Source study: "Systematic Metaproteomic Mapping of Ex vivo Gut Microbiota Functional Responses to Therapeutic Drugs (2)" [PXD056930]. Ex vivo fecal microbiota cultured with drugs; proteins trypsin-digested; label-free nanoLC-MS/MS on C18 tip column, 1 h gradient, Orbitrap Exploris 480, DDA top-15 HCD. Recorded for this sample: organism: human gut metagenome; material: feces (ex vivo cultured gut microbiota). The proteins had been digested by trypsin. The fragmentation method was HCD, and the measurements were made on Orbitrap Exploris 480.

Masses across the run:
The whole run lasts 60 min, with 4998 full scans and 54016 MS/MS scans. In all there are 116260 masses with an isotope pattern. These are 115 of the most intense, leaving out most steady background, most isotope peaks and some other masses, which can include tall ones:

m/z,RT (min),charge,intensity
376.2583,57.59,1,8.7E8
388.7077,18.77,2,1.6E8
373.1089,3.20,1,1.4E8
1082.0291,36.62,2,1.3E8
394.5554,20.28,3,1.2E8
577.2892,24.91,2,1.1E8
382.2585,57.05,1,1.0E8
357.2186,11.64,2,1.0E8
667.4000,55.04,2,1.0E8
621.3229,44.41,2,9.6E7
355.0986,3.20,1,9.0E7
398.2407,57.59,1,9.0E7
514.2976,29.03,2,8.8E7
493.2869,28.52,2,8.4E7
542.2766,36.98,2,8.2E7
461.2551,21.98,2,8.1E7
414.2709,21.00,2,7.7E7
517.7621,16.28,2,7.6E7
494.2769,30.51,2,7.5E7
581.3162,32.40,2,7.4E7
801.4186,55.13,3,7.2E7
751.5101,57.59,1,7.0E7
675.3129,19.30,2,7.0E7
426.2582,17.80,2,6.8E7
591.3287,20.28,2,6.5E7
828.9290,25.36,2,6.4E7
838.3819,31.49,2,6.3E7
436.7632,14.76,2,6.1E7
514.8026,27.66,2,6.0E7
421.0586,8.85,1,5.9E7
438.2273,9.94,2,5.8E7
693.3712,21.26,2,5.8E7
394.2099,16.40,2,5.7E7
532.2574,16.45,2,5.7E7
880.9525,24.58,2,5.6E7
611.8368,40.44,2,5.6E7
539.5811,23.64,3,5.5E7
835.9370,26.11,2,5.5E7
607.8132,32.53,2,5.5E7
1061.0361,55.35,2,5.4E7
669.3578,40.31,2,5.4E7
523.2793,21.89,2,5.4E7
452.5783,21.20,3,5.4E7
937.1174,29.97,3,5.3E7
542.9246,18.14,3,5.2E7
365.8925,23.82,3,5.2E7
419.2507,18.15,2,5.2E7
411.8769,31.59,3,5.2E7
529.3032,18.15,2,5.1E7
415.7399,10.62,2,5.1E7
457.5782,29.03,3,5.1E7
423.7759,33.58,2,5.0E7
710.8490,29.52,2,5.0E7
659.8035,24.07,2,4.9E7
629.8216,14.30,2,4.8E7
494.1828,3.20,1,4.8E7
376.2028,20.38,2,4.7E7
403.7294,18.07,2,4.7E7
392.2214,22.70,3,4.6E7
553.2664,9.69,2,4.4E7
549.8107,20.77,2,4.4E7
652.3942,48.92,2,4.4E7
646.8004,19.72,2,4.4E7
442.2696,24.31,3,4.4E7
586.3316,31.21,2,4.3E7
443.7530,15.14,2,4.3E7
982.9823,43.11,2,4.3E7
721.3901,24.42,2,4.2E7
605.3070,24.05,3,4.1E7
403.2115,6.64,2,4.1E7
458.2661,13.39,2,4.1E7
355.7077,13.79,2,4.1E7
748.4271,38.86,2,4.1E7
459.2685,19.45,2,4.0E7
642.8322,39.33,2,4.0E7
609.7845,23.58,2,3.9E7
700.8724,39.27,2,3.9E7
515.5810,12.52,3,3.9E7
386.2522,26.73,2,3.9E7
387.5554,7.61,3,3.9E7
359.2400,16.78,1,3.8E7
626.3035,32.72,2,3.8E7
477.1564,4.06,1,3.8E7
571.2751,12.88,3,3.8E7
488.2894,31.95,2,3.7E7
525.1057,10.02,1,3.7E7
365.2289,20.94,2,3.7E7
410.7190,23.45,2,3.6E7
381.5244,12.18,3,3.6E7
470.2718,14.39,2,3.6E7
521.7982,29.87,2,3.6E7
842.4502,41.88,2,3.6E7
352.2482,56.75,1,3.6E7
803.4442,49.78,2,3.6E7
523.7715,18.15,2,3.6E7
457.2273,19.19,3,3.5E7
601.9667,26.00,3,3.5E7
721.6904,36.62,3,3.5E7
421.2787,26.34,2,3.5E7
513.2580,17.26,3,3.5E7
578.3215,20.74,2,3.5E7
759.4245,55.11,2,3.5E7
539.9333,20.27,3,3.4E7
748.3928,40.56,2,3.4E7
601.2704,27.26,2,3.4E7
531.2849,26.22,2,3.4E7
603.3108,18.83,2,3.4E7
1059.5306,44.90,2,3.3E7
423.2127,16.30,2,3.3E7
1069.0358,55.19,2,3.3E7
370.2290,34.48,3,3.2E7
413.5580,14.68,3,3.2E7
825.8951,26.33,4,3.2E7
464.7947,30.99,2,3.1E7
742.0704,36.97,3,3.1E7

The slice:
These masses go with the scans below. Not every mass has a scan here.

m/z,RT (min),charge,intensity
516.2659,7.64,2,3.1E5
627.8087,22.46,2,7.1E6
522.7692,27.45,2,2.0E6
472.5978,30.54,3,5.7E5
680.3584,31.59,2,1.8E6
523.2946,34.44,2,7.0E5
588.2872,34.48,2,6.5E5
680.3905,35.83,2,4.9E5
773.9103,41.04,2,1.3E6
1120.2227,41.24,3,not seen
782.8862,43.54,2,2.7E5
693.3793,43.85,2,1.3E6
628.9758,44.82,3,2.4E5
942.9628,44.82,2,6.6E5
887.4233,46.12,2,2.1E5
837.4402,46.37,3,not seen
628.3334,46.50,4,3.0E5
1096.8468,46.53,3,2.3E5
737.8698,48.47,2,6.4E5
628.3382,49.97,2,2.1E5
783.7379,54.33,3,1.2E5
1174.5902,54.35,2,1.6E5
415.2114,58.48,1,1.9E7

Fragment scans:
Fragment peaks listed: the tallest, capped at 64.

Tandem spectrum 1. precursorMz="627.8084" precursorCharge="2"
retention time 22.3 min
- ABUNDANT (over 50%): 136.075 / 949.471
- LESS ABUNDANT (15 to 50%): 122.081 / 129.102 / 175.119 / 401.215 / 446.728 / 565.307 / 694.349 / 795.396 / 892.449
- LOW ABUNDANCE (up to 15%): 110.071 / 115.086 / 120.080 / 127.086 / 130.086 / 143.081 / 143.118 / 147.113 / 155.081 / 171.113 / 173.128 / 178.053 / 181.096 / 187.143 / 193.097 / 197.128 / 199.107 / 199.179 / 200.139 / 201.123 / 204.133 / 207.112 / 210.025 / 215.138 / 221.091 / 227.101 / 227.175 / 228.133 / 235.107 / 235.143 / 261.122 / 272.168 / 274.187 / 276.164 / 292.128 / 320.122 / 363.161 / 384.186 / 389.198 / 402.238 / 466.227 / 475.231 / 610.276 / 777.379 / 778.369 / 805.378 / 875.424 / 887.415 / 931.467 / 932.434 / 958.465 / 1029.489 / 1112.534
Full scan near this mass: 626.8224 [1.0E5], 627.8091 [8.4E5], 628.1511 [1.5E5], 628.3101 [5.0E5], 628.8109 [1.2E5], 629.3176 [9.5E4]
Plausible peptides:
- AAYGPTEYQVR [99%]
Annotation:
- 115.086: a2
- 127.086: internal GP-CO
- 136.075: immonium Y
- 143.081: b2
- 155.081: internal GP
- 171.113: internal PT-CO
- 175.119: y1
- 181.096: internal PT-H2O
- 193.097: internal YG-CO
- 199.107: internal PT
- 200.139: internal QV-CO
- 207.112: internal AY-CO
- 221.091: internal YG
- 228.133: internal QV
- 235.107: internal AY
- 274.187: y2
- 292.128: internal YQ
- 363.161: b4
- 389.198: y6-H2O^2
- 446.728: y7^2
- 565.307: y4
- 694.349: y5
- 777.379: y6-H2O
- 778.369: y6-NH3
- 795.396: y6
- 875.424: y7-NH3
- 892.449: y7
- 931.467: y8-H2O
- 949.471: y8
- 1112.534: y9

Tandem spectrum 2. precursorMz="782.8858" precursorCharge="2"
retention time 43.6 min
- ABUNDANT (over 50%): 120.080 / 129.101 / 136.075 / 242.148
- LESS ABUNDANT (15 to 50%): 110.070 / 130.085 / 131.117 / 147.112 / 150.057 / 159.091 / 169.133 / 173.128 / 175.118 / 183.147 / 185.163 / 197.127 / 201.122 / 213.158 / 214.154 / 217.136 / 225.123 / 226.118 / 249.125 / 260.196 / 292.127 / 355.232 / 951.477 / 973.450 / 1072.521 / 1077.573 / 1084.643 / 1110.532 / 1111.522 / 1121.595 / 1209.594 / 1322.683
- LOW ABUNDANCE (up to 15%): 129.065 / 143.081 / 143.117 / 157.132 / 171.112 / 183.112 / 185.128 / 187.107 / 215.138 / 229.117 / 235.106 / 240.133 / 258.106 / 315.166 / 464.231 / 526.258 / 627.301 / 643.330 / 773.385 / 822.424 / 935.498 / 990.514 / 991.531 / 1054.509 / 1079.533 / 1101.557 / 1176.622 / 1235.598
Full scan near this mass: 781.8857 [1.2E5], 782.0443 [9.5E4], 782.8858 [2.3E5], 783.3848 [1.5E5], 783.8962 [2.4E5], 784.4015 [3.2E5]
Plausible peptides:
- VSAGQTVGTGDVMIVM [90%]
Annotation:
- 150.057: y1
- 187.107: b2
- 240.133: b3-H2O
- 249.125: y2
- 315.166: b4
- 526.258: b6-H2O
- 973.450: b11
- 1054.509: b12-H2O
- 1072.521: b12

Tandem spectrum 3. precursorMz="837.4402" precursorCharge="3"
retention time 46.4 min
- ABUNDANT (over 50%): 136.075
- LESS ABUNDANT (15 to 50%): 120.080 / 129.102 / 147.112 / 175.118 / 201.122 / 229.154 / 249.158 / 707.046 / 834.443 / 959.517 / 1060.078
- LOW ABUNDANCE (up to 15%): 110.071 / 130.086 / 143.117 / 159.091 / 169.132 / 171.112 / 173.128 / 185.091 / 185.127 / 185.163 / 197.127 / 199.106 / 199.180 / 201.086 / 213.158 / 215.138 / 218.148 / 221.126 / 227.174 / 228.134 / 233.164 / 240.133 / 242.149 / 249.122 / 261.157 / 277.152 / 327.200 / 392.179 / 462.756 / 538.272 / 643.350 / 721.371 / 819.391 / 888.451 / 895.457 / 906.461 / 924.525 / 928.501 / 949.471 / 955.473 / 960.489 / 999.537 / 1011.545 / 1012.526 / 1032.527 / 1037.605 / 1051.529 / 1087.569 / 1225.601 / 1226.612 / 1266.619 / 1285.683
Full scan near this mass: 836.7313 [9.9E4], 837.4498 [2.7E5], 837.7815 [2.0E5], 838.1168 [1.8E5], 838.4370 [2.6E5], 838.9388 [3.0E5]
Plausible peptides:
- YLDPPLHEFLPTKAEDIEALAK [90%]
Annotation:
- 110.071: immonium H
- 120.080: immonium F
- 129.102: y1-H2O
- 130.086: y1-NH3
- 136.075: immonium Y
- 147.112: y1
- 171.112: internal PT-CO
- 185.127: internal AL
- 199.106: internal PT
- 201.086: internal AE
- 201.122: y2-NH3
- 218.148: y2
- 233.164: internal FL-CO
- 249.158: a2
- 261.157: internal FL
- 277.152: b2
- 327.200: internal PTK
- 392.179: b3
- 643.350: y12^2
- 707.046: y19^3
- 888.451: y8
- 906.461: y16^2
- 959.517: y9
- 1011.545: y18^2
- 1060.078: y19^2
- 1225.601: b10
- 1226.612: b10+i
- 1285.683: y12

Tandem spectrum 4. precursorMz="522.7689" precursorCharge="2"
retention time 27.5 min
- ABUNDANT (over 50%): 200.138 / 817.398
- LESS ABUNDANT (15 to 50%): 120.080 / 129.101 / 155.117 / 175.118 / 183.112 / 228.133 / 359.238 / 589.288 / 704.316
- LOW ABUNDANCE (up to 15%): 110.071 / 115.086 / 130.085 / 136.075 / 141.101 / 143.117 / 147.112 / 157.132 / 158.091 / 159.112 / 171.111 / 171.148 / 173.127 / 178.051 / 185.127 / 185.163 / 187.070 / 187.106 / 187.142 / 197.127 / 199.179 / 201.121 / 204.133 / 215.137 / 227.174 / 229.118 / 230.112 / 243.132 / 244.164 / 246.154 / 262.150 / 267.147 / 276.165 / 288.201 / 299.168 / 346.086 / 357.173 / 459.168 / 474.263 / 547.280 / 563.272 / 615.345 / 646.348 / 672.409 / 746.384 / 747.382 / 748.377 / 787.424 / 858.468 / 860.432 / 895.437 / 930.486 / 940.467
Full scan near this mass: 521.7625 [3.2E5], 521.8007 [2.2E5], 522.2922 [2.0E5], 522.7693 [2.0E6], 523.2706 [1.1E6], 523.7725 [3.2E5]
Plausible peptides:
- NIIDDDLAR [99%]
Annotation:
- 157.132: internal LA-CO
- 158.091: y1-NH3
- 175.118: y1
- 185.127: internal LA
- 199.179: internal II-CO
- 200.138: a2
- 201.121: internal ID-CO
- 227.174: internal II
- 228.133: b2
- 229.118: internal ID
- 246.154: y2
- 346.086: internal DDD
- 359.238: y3
- 459.168: internal IDDD
- 474.263: y4
- 589.288: y5
- 704.316: y6
- 817.398: y7
- 930.486: y8

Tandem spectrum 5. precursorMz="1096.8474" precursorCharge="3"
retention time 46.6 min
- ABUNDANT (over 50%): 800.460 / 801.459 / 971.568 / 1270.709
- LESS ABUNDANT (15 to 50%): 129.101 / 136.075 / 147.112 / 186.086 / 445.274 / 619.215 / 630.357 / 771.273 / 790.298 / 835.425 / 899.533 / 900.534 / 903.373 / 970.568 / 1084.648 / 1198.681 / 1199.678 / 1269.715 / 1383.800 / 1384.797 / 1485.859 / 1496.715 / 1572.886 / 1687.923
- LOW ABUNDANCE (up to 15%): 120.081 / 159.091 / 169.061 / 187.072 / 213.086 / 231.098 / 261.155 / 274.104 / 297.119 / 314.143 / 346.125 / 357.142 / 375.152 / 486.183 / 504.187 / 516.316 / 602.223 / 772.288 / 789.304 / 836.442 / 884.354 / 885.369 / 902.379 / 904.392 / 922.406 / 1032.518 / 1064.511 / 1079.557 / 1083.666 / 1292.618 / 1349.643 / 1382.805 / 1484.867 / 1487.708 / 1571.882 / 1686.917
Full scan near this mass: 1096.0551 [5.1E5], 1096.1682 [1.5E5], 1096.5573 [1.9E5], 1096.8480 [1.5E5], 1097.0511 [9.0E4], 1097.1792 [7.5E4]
Plausible peptides:
- GQQPAC(cam)VEAC(cam)KYDALVFGDLNDPNSYINK as its M+2 isotope [90%]
Annotation:
- 120.081: immonium F
- 129.101: y1-H2O
- 136.075: immonium Y
- 147.112: y1
- 169.061: b2-NH3
- 186.086: b2
- 261.155: y2
- 297.119: b3-NH3
- 314.143: b3
- 835.425: y7
- 1064.511: y9
- 1292.618: y11
- 1349.643: y12
- 1496.715: y13

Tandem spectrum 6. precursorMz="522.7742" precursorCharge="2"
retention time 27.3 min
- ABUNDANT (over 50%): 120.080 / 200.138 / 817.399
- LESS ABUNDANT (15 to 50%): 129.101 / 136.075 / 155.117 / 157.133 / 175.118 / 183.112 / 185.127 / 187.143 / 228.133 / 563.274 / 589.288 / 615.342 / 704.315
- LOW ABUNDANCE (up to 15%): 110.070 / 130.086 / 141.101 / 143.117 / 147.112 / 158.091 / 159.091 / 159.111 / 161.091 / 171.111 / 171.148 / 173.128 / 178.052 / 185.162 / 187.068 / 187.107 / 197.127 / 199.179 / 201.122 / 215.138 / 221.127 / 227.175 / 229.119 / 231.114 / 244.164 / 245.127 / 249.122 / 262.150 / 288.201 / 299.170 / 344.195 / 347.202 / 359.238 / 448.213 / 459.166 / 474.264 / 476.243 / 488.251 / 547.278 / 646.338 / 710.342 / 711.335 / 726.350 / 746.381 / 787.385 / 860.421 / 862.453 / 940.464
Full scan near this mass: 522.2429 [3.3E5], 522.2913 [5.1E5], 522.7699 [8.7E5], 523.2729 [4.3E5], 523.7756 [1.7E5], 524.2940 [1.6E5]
Same precursor as scan 4 and at about the same time. The peaks in common include that scan's b2, y1, y3, y4, y5, y6 and y7.
Plausible peptides:
- NIIDDDLAR [90%]
Annotation:
- 158.091: y1-NH3
- 175.118: y1
- 200.138: a2
- 228.133: b2
- 359.238: y3
- 459.166: internal IDDD
- 474.264: y4
- 589.288: y5
- 704.315: y6
- 817.399: y7

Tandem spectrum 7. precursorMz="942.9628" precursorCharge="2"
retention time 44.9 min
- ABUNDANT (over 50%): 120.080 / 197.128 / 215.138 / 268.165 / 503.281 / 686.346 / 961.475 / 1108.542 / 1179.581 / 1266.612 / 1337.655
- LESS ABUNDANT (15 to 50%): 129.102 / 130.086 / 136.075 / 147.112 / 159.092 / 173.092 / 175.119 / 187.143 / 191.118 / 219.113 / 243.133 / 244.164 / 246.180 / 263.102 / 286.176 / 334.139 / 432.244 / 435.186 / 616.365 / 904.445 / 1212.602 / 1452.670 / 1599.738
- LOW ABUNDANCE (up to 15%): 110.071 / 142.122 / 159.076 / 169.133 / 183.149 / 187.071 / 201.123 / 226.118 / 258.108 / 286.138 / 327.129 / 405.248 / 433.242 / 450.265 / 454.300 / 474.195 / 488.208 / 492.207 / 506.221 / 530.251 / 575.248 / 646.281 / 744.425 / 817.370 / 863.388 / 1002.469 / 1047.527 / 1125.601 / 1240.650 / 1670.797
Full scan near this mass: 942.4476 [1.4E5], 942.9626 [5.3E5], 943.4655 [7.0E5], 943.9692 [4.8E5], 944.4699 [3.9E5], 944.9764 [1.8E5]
Plausible peptides:
- ITAFDASAFGC(cam)QIAGEVK [99%]
Annotation:
- 120.080: immonium F
- 129.102: y1-H2O
- 130.086: y1-NH3
- 147.112: y1
- 159.076: internal AS
- 173.092: internal TA
- 187.071: internal DA
- 187.143: a2
- 191.118: internal AF-CO
- 197.128: b2-H2O
- 215.138: b2
- 219.113: internal AF
- 246.180: y2
- 258.108: internal AGE
- 263.102: internal FD
- 268.165: b3-H2O
- 286.138: internal GEV
- 286.176: b3
- 334.139: internal AFD
- 405.248: a4
- 432.244: y4
- 433.242: b4
- 435.186: internal TAFD
- 503.281: y5
- 616.365: y6
- 744.425: y7
- 904.445: y8
- 961.475: y9
- 1108.542: y10
- 1179.581: y11
- 1266.612: y12
- 1337.655: y13
- 1452.670: y14
- 1599.738: y15

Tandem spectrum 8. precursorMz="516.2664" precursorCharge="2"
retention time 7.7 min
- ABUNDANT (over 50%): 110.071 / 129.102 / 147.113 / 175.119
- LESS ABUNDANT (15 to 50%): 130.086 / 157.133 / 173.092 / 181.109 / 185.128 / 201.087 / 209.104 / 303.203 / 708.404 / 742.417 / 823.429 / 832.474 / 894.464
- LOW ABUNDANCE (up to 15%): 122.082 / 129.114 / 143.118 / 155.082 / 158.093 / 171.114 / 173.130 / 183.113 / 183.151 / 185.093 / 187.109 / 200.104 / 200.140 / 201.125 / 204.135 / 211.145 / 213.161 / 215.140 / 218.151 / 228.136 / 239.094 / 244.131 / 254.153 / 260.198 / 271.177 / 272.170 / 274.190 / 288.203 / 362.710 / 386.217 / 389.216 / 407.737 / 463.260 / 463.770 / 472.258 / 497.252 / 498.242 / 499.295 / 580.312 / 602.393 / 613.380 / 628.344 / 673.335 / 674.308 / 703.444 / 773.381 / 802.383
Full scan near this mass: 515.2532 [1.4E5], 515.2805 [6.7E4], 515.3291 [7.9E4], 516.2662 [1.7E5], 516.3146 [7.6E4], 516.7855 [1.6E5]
Plausible peptides:
- HADKYIER [95%]
Annotation:
- 110.071: immonium H
- 129.114: immonium R
- 158.093: y1-NH3
- 175.119: y1
- 181.109: a2
- 209.104: b2
- 580.312: y4
- 708.404: y5
- 823.429: y6
- 894.464: y7

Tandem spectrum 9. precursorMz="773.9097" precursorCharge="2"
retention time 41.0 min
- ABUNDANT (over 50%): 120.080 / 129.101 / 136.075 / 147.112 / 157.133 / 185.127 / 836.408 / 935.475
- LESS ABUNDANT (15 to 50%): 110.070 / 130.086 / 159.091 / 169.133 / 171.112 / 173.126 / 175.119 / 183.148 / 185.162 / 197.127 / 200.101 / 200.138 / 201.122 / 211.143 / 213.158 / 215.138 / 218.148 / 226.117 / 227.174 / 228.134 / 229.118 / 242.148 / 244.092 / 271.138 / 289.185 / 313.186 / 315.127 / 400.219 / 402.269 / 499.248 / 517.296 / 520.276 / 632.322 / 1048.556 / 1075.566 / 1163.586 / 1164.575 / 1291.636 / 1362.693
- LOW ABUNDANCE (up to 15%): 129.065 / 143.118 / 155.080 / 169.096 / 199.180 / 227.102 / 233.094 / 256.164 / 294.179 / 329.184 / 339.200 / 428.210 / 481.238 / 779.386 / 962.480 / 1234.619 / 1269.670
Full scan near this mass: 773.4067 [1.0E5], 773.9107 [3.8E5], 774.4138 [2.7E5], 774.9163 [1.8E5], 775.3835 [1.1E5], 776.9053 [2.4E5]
Plausible peptides:
- LAAGADIVGFDDLAAK [99%]
Annotation:
- 120.080: immonium F
- 129.065: internal AG
- 129.101: y1-H2O
- 130.086: y1-NH3
- 147.112: y1
- 157.133: a2
- 185.127: b2
- 185.162: internal IV-CO
- 200.101: internal AAG
- 200.138: y2-H2O
- 201.122: y2-NH3
- 213.158: internal IV
- 218.148: y2
- 229.118: internal DI
- 244.092: internal GAD
- 256.164: b3
- 271.138: internal AAGA
- 289.185: y3
- 313.186: b4
- 315.127: internal AGAD
- 402.269: y4
- 481.238: b6-H2O
- 499.248: b6
- 517.296: y5
- 632.322: y6
- 779.386: y7
- 836.408: y8
- 935.475: y9
- 1048.556: y10
- 1163.586: y11
- 1234.619: y12
- 1291.636: y13
- 1362.693: y14

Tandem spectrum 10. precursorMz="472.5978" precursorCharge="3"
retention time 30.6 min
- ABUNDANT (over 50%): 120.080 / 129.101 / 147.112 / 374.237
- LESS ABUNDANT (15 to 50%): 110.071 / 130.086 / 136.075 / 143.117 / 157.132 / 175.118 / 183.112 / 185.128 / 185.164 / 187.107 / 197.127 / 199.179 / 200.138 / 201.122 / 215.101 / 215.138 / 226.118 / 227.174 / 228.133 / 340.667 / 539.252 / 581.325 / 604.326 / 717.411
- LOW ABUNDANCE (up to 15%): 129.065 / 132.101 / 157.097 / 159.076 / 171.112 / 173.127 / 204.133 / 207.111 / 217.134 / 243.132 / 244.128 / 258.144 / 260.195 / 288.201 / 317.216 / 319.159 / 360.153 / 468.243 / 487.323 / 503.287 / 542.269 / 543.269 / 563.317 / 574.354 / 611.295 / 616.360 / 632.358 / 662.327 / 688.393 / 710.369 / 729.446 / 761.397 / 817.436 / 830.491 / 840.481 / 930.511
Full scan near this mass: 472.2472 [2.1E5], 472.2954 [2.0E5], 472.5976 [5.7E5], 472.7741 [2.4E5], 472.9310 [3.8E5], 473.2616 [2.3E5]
Plausible peptides:
- ELDKLENSLGGIK [99%]
Annotation:
- 129.101: y1-H2O
- 130.086: y1-NH3
- 147.112: y1
- 215.138: a2
- 228.133: internal LGG
- 243.132: b2
- 258.144: internal SLG
- 260.195: y2
- 317.216: y3
- 374.237: y4
- 468.243: b4-H2O
- 487.323: y5
- 574.354: y6
- 581.325: b5-H2O
- 688.393: y7
- 710.369: b6-H2O
- 817.436: y8
- 930.511: y9

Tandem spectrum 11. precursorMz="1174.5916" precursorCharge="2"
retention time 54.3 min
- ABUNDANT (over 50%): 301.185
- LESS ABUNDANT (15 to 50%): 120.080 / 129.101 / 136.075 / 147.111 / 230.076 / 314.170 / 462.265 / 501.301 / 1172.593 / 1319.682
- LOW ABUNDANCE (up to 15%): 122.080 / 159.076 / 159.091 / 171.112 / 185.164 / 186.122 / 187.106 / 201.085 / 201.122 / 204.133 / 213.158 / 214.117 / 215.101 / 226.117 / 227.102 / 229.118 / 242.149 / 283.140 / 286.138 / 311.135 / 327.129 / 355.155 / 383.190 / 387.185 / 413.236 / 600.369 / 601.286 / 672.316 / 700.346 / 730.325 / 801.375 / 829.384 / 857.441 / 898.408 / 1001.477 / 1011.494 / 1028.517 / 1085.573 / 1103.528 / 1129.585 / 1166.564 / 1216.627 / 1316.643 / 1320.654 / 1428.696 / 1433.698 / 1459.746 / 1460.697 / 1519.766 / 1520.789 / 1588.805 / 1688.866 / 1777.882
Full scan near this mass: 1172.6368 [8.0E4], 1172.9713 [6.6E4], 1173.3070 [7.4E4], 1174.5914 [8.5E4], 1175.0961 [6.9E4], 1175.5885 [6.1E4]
Plausible peptides:
- VDVVSAEESIFSGDAELVSLPGK [99%]
Annotation:
- 120.080: immonium F
- 129.101: y1-H2O
- 147.111: y1
- 159.076: internal SA
- 185.164: internal LV-CO
- 186.122: y2-H2O
- 187.106: a2
- 201.085: internal AE
- 201.122: internal SI
- 204.133: y2
- 213.158: internal LV
- 215.101: b2
- 301.185: y3
- 314.170: b3
- 387.185: internal VSAE
- 413.236: b4
- 501.301: y5
- 600.369: y6
- 700.346: b7
- 829.384: b8
- 898.408: b9-H2O
- 1011.494: b10-H2O
- 1085.573: y11
- 1172.593: y12
- 1319.682: y13
- 1320.654: b13
- 1519.766: y15
- 1777.882: y17

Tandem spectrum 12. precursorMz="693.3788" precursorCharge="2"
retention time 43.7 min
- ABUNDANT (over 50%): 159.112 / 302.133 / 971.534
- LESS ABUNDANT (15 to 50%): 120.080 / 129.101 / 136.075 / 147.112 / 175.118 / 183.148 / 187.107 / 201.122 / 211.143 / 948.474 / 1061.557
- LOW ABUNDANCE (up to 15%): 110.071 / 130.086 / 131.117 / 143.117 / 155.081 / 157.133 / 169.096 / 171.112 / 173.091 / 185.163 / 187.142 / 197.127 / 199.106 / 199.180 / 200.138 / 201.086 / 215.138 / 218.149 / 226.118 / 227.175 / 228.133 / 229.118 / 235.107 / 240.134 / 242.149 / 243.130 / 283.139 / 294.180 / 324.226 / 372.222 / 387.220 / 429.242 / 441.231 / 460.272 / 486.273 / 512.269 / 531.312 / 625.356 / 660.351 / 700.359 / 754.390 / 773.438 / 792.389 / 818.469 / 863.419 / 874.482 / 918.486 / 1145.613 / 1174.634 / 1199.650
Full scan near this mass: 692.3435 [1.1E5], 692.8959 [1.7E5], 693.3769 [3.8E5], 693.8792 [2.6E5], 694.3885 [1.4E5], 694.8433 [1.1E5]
Plausible peptides:
- SVDLPTLEALEAK [99%]
Annotation:
- 129.101: y1-H2O
- 130.086: y1-NH3
- 147.112: y1
- 159.112: a2
- 169.096: b2-H2O
- 171.112: internal PT-CO
- 173.091: internal EA-CO
- 183.148: internal LP-CO
- 187.107: b2
- 187.142: internal TL-CO
- 197.127: internal TL-H2O
- 199.106: internal PT
- 200.138: y2-H2O
- 201.086: internal EA
- 201.122: y2-NH3
- 211.143: internal LP
- 215.138: internal TL
- 218.149: y2
- 229.118: internal DL
- 243.130: internal LE
- 302.133: b3
- 387.220: y7^2
- 441.231: internal PTLE
- 460.272: y4
- 486.273: y9^2
- 512.269: b5
- 531.312: y5
- 625.356: internal PTLEAL
- 660.351: y6
- 773.438: y7
- 874.482: y8
- 971.534: y9
- 1199.650: y11

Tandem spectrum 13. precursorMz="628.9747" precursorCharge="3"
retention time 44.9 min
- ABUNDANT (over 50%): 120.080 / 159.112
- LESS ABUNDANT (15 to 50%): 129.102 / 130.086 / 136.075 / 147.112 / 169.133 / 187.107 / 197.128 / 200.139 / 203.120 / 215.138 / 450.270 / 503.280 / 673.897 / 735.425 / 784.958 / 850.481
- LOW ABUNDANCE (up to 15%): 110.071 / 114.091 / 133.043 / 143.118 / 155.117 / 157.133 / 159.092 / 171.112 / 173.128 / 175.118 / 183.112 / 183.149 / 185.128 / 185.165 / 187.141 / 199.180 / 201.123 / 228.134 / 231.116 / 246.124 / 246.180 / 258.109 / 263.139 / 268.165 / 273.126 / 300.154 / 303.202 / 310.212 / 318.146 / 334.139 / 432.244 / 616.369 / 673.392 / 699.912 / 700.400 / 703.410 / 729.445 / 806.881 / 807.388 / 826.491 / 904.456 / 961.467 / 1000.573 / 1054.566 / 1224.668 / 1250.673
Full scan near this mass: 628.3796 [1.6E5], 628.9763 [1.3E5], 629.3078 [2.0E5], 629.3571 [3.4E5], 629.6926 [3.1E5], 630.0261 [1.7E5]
The same neutral mass as scan 7, in a different charge state and at about the same time. Shared peaks include that scan's b2, y1, y2, y4, y5, y6, y8 and y9.
Plausible peptides:
- ITAFDASAFGC(cam)QIAGEVK [90%]
Annotation:
- 120.080: immonium F
- 129.102: y1-H2O
- 130.086: y1-NH3
- 133.043: immonium C(cam)
- 147.112: y1
- 187.141: a2
- 197.128: b2-H2O
- 215.138: b2
- 246.180: y2
- 258.109: internal AGE
- 268.165: b3-H2O
- 334.139: internal AFD
- 432.244: y4
- 503.280: y5
- 616.369: y6
- 904.456: y8
- 961.467: y9
Apparently also in the isolation window: SVMVALREPSLGPVFGVK (3+, m/z 629.36): b2 187.107, y3 303.202, b3 318.146, y4 450.270, y7 703.410, y10 1000.573

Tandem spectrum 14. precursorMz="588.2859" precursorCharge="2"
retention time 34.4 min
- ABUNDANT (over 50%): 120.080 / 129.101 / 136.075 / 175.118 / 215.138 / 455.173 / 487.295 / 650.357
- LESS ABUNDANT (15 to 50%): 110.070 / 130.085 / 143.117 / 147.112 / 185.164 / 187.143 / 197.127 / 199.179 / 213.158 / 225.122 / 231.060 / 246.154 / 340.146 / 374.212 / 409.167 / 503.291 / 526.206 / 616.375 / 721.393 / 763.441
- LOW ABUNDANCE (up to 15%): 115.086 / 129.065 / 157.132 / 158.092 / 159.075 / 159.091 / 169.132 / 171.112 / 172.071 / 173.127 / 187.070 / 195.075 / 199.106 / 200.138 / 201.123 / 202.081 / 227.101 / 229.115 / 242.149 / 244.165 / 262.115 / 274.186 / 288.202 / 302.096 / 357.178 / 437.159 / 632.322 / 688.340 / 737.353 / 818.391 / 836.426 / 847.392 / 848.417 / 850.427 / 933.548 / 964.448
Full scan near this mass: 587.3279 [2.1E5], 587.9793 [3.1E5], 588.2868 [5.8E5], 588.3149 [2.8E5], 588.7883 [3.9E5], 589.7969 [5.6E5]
Plausible peptides:
- (pyro)-QLDDAYLQAR [99%]
Annotation:
- 136.075: immonium Y
- 158.092: y1-NH3
- 175.118: y1
- 197.127: a2
- 225.122: b2
- 246.154: y2
- 302.096: internal DDA
- 340.146: b3
- 374.212: y3
- 437.159: b4-H2O
- 455.173: b4
- 487.295: y4
- 526.206: b5
- 650.357: y5
- 721.393: y6
- 836.426: y7

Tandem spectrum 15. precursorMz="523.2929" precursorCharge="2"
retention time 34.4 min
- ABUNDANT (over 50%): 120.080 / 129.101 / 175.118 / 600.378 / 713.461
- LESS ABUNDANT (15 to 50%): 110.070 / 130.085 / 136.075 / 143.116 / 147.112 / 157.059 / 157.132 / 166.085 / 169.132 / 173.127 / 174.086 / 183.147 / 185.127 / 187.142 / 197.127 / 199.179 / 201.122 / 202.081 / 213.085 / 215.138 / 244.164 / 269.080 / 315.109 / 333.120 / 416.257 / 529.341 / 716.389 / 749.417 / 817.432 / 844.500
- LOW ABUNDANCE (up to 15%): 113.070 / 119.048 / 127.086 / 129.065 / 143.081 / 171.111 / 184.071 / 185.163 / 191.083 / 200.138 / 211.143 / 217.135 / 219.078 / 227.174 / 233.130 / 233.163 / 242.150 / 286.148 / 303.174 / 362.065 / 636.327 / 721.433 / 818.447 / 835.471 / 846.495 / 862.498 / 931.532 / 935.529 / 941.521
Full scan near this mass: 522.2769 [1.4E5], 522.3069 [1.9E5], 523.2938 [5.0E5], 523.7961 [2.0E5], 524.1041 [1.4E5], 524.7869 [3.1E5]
Plausible peptides:
- NSMIALIQR [99%]
Annotation:
- 174.086: a2
- 175.118: y1
- 184.071: b2-H2O
- 202.081: b2
- 286.148: y2-NH3
- 303.174: y2
- 315.109: b3-H2O
- 333.120: b3
- 416.257: y3
- 529.341: y4
- 600.378: y5
- 713.461: y6
- 844.500: y7
- 931.532: y8

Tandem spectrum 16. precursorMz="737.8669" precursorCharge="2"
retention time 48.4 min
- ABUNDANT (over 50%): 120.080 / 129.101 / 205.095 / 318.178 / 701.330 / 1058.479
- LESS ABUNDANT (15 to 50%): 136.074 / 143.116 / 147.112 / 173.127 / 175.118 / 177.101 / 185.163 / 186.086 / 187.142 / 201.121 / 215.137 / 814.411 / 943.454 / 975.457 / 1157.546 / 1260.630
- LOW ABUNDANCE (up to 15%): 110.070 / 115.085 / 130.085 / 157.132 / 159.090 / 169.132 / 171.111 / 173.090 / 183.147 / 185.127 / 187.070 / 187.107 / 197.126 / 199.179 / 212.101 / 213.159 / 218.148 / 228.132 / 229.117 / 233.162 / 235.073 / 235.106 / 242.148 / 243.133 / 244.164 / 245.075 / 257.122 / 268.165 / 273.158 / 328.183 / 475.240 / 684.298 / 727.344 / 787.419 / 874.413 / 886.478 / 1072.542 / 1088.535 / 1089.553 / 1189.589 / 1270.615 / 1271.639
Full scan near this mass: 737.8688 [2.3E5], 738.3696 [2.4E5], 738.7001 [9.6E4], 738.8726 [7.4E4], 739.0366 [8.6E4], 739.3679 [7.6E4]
Plausible peptides:
- GFLVDELPENWR [99%]
Annotation:
- 120.080: immonium F
- 159.090: immonium W
- 175.118: y1
- 177.101: a2
- 185.163: internal LV-CO
- 205.095: b2
- 213.159: internal LV
- 215.137: internal EL-CO
- 243.133: internal EL
- 245.075: internal DE
- 318.178: b3
- 328.183: internal LVD
- 475.240: y3
- 684.298: y5-NH3
- 701.330: y5
- 814.411: y6
- 943.454: y7
- 1058.479: y8
- 1157.546: y9

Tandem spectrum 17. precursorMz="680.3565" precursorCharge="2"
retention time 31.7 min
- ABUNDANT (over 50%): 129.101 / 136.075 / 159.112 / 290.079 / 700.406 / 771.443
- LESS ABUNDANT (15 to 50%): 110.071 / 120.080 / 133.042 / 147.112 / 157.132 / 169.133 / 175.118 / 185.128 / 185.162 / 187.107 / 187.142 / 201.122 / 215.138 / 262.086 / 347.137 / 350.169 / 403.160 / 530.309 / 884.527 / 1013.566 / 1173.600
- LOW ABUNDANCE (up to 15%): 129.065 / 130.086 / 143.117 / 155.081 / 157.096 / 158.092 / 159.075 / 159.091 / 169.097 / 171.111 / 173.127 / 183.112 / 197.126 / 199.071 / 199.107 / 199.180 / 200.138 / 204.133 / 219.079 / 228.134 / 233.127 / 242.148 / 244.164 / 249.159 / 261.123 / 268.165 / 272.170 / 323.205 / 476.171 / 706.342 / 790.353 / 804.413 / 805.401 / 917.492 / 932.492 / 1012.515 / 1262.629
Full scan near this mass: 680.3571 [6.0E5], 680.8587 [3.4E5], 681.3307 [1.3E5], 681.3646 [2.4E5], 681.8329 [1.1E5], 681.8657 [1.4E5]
Plausible peptides:
- SVC(cam)EIAGIQNIR [99%]
Annotation:
- 133.042: immonium C(cam)
- 158.092: y1-NH3
- 159.112: a2
- 169.097: b2-H2O
- 175.118: y1
- 187.107: b2
- 242.148: internal IAG
- 347.137: b3
- 403.160: internal C(cam)EI
- 700.406: y6
- 771.443: y7
- 884.527: y8
- 1013.566: y9
- 1173.600: y10

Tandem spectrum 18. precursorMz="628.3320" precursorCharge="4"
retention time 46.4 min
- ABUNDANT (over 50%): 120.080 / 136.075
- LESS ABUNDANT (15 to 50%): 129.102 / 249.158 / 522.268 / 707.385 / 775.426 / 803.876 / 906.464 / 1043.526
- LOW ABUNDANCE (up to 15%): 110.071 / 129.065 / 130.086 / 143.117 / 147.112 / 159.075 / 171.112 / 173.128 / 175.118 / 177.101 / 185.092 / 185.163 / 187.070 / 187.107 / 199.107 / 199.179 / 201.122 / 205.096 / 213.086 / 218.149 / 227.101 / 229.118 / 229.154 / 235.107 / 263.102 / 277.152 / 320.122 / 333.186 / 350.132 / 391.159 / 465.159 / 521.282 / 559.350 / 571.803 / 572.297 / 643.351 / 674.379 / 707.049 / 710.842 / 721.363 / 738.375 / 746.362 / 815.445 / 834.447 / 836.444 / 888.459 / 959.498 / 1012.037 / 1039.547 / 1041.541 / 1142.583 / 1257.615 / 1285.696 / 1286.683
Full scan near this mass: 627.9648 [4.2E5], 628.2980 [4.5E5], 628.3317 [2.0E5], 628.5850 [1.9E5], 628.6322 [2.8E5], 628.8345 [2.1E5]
The same neutral mass as scan 3, in a different charge state and at about the same time. Shared peaks include that scan's b2, y1, y2, y8, y9, y12, y12^2 and y19^3.
Plausible peptides:
- YLDPPLHEFLPTKAEDIEALAK [90%]
Annotation:
- 110.071: immonium H
- 120.080: immonium F
- 129.102: y1-H2O
- 130.086: y1-NH3
- 136.075: immonium Y
- 147.112: y1
- 171.112: internal PT-CO
- 185.092: internal DP-CO
- 199.107: internal PT
- 201.122: y2-NH3
- 213.086: internal DP
- 218.149: y2
- 229.118: internal LD
- 249.158: a2
- 277.152: b2
- 643.351: y12^2
- 707.049: y19^3
- 707.385: y19^3+i
- 721.363: internal PPLHEF
- 888.459: y8
- 959.498: y9
- 1285.696: y12
Apparently also in the isolation window: AGFDAYDVHMTDLLTGR (3+, m/z 627.96): b2 129.065, y1 175.118, y3 333.186, b4 391.159, y5 559.350, y6 674.379, y7 775.426, y8 906.464, y9 1043.526, y11 1257.615

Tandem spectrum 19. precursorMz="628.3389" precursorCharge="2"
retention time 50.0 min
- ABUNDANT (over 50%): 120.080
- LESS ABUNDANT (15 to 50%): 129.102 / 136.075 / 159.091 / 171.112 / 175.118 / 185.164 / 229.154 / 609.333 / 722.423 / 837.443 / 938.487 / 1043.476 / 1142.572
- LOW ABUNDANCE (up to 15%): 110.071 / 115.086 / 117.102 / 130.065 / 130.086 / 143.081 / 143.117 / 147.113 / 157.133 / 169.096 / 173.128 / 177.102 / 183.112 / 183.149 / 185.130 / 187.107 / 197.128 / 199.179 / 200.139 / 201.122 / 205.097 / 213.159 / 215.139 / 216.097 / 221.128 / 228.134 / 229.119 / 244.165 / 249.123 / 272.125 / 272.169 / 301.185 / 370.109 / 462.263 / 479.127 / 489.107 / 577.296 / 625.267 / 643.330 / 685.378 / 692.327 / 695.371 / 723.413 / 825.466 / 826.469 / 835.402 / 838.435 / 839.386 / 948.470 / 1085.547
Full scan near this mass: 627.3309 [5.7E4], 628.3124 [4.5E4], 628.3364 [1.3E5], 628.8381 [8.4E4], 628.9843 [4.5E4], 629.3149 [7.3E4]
Plausible peptides:
- IGFTDIFSTVR [99%]
Annotation:
- 120.080: immonium F
- 143.117: a2
- 171.112: b2
- 173.128: internal TV-CO
- 175.118: y1
- 177.102: internal GF-CO
- 183.112: internal TV-H2O
- 201.122: internal TV
- 205.097: internal GF
- 221.128: internal FT-CO
- 229.119: internal DI
- 249.123: internal FT
- 462.263: y4
- 609.333: y5
- 722.423: y6
- 837.443: y7
- 938.487: y8
- 1085.547: y9
- 1142.572: y10

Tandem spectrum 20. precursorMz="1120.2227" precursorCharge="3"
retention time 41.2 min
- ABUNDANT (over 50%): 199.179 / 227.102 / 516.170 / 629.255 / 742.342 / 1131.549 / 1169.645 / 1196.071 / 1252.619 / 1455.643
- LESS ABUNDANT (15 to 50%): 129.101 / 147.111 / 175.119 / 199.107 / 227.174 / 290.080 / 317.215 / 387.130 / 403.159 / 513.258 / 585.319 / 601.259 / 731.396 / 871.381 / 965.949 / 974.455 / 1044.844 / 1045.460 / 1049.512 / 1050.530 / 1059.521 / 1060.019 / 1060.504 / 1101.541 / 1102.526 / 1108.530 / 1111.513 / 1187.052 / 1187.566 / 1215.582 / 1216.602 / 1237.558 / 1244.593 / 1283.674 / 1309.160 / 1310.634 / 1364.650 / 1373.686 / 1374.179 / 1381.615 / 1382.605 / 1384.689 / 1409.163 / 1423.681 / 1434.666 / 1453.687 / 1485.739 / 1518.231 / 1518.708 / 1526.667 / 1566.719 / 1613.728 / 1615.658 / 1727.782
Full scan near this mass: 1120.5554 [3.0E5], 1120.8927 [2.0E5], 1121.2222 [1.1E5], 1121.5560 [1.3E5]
Plausible peptides:
- LLPEC(cam)EIIEGSGLSC(cam)TNTTNPEIVREEAVK [90%]
Annotation:
- 129.101: y1-H2O
- 147.111: y1
- 199.107: internal PE-CO
- 199.179: a2
- 227.102: internal PE
- 227.174: b2
- 290.080: internal EC(cam)
- 317.215: y3
- 387.130: internal PEC(cam)
- 403.159: internal C(cam)EI
- 516.170: internal PEC(cam)E
- 585.319: y10^2
- 629.255: internal PEC(cam)EI
- 731.396: y6
- 742.342: b6
- 965.949: y17-NH3^2
- 974.455: y17^2
- 1050.530: y19-H2O^2
- 1059.521: y19^2
- 1060.019: y19^2+i
- 1131.549: y21^2
- 1169.645: y10
- 1187.052: y22-H2O^2
- 1187.566: y22-NH3^2
- 1196.071: y22^2
- 1252.619: y23^2
- 1283.674: y11
- 1309.160: y24^2
- 1364.650: y25-H2O^2
- 1373.686: y25^2
- 1374.179: y25^2+i
- 1453.687: y26^2
- 1518.231: y27^2
- 1566.719: y28^2

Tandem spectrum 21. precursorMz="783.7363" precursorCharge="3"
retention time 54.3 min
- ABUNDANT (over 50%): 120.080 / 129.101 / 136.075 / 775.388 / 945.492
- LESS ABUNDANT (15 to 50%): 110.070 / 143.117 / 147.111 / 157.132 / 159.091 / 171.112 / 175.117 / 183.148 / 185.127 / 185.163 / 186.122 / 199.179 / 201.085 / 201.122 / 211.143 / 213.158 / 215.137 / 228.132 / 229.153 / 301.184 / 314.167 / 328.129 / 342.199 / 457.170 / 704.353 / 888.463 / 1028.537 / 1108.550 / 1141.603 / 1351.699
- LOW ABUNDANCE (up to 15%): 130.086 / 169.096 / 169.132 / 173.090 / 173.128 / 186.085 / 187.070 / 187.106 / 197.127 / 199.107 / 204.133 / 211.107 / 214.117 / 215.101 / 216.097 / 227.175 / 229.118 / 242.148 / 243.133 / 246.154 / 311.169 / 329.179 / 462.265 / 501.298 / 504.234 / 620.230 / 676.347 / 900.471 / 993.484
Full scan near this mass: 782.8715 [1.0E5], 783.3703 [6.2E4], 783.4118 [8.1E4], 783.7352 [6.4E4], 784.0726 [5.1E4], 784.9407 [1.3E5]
Plausible peptides:
- VDVVSAEESIFSGDAELVSLPGK as its M+1 isotope [85%]
- something unlisted [15%]
Annotation:
- 120.080: immonium F
- 129.101: y1-H2O
- 130.086: y1-NH3
- 147.111: y1
- 186.122: y2-H2O
- 187.106: a2
- 204.133: y2
- 215.101: b2
- 242.148: y5-H2O^2
- 301.184: y3
- 314.167: b3
- 501.298: y5

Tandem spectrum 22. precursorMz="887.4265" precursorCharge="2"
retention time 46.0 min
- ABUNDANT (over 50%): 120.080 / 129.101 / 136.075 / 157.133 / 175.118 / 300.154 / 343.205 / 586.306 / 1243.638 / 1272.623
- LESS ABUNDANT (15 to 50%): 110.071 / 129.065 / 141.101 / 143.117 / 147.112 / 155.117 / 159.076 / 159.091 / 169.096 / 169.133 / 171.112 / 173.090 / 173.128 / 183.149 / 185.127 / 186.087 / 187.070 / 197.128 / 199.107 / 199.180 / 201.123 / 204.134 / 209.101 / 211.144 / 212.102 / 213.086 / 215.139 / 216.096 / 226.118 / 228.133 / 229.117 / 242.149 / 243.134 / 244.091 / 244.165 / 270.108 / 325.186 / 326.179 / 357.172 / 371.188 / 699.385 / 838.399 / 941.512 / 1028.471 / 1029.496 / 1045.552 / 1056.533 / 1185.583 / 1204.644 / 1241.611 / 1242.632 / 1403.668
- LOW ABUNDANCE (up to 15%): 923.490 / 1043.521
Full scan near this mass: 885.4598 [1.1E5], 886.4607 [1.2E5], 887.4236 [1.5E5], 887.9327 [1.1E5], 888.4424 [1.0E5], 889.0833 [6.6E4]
Plausible peptides:
- ALDAMSEDELIGWPAR [99%]
Annotation:
- 157.133: a2
- 159.091: immonium W
- 175.118: y1
- 185.127: b2
- 300.154: b3
- 326.179: y3-NH3
- 343.205: y3
- 371.188: b4
- 586.306: y5
- 699.385: y6
- 923.490: y8-H2O
- 941.512: y8
- 1056.533: y9
- 1185.583: y10
- 1272.623: y11
- 1403.668: y12

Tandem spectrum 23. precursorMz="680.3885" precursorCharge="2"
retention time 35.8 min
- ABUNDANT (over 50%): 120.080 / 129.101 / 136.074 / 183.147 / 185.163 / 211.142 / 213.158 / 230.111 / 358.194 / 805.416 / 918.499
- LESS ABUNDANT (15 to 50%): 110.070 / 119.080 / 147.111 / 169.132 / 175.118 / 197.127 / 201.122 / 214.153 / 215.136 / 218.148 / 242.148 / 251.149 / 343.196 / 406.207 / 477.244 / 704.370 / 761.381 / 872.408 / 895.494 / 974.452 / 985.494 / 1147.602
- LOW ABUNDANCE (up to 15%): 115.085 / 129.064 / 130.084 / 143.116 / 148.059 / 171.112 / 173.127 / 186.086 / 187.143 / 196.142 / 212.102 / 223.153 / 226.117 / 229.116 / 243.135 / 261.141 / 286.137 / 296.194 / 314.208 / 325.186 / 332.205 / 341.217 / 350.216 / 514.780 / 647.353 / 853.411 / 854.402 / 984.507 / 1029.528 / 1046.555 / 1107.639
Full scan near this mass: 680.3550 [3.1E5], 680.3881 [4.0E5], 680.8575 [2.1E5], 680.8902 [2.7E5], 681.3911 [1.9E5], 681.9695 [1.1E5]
Plausible peptides:
- VITQLTGGLAGMAK [99%]
Annotation:
- 129.101: y1-H2O
- 130.084: y1-NH3
- 147.111: y1
- 185.163: a2
- 201.122: y2-NH3
- 213.158: b2
- 218.148: y2
- 242.148: internal GLA
- 296.194: b3-H2O
- 314.208: b3
- 325.186: internal ITQ-H2O
- 343.196: internal ITQ
- 406.207: y4
- 477.244: y5
- 514.780: y11-H2O^2
- 647.353: y7
- 704.370: y8
- 805.416: y9
- 918.499: y10
- 1029.528: y11-NH3
- 1046.555: y11
- 1147.602: y12

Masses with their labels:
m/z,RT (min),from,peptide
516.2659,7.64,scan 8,HADKYIER
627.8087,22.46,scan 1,AAYGPTEYQVR
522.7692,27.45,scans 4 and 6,NIIDDDLAR
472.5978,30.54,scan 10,ELDKLENSLGGIK
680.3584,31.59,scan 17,SVC(cam)EIAGIQNIR
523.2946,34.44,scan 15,NSMIALIQR
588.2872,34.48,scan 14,(pyro)-QLDDAYLQAR
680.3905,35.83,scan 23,VITQLTGGLAGMAK
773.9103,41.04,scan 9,LAAGADIVGFDDLAAK
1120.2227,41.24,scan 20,LLPEC(cam)EIIEGSGLSC(cam)TNTTNPEIVREEAVK
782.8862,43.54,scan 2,VSAGQTVGTGDVMIVM
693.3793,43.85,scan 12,SVDLPTLEALEAK
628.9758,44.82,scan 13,ITAFDASAFGC(cam)QIAGEVK
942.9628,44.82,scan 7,ITAFDASAFGC(cam)QIAGEVK
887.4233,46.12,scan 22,ALDAMSEDELIGWPAR
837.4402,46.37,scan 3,YLDPPLHEFLPTKAEDIEALAK
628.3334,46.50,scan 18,YLDPPLHEFLPTKAEDIEALAK
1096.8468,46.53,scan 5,GQQPAC(cam)VEAC(cam)KYDALVFGDLNDPNSYINK as its M+2 isotope
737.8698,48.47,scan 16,GFLVDELPENWR
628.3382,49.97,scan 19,IGFTDIFSTVR
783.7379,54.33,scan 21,VDVVSAEESIFSGDAELVSLPGK as its M+1 isotope
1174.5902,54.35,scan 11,VDVVSAEESIFSGDAELVSLPGK
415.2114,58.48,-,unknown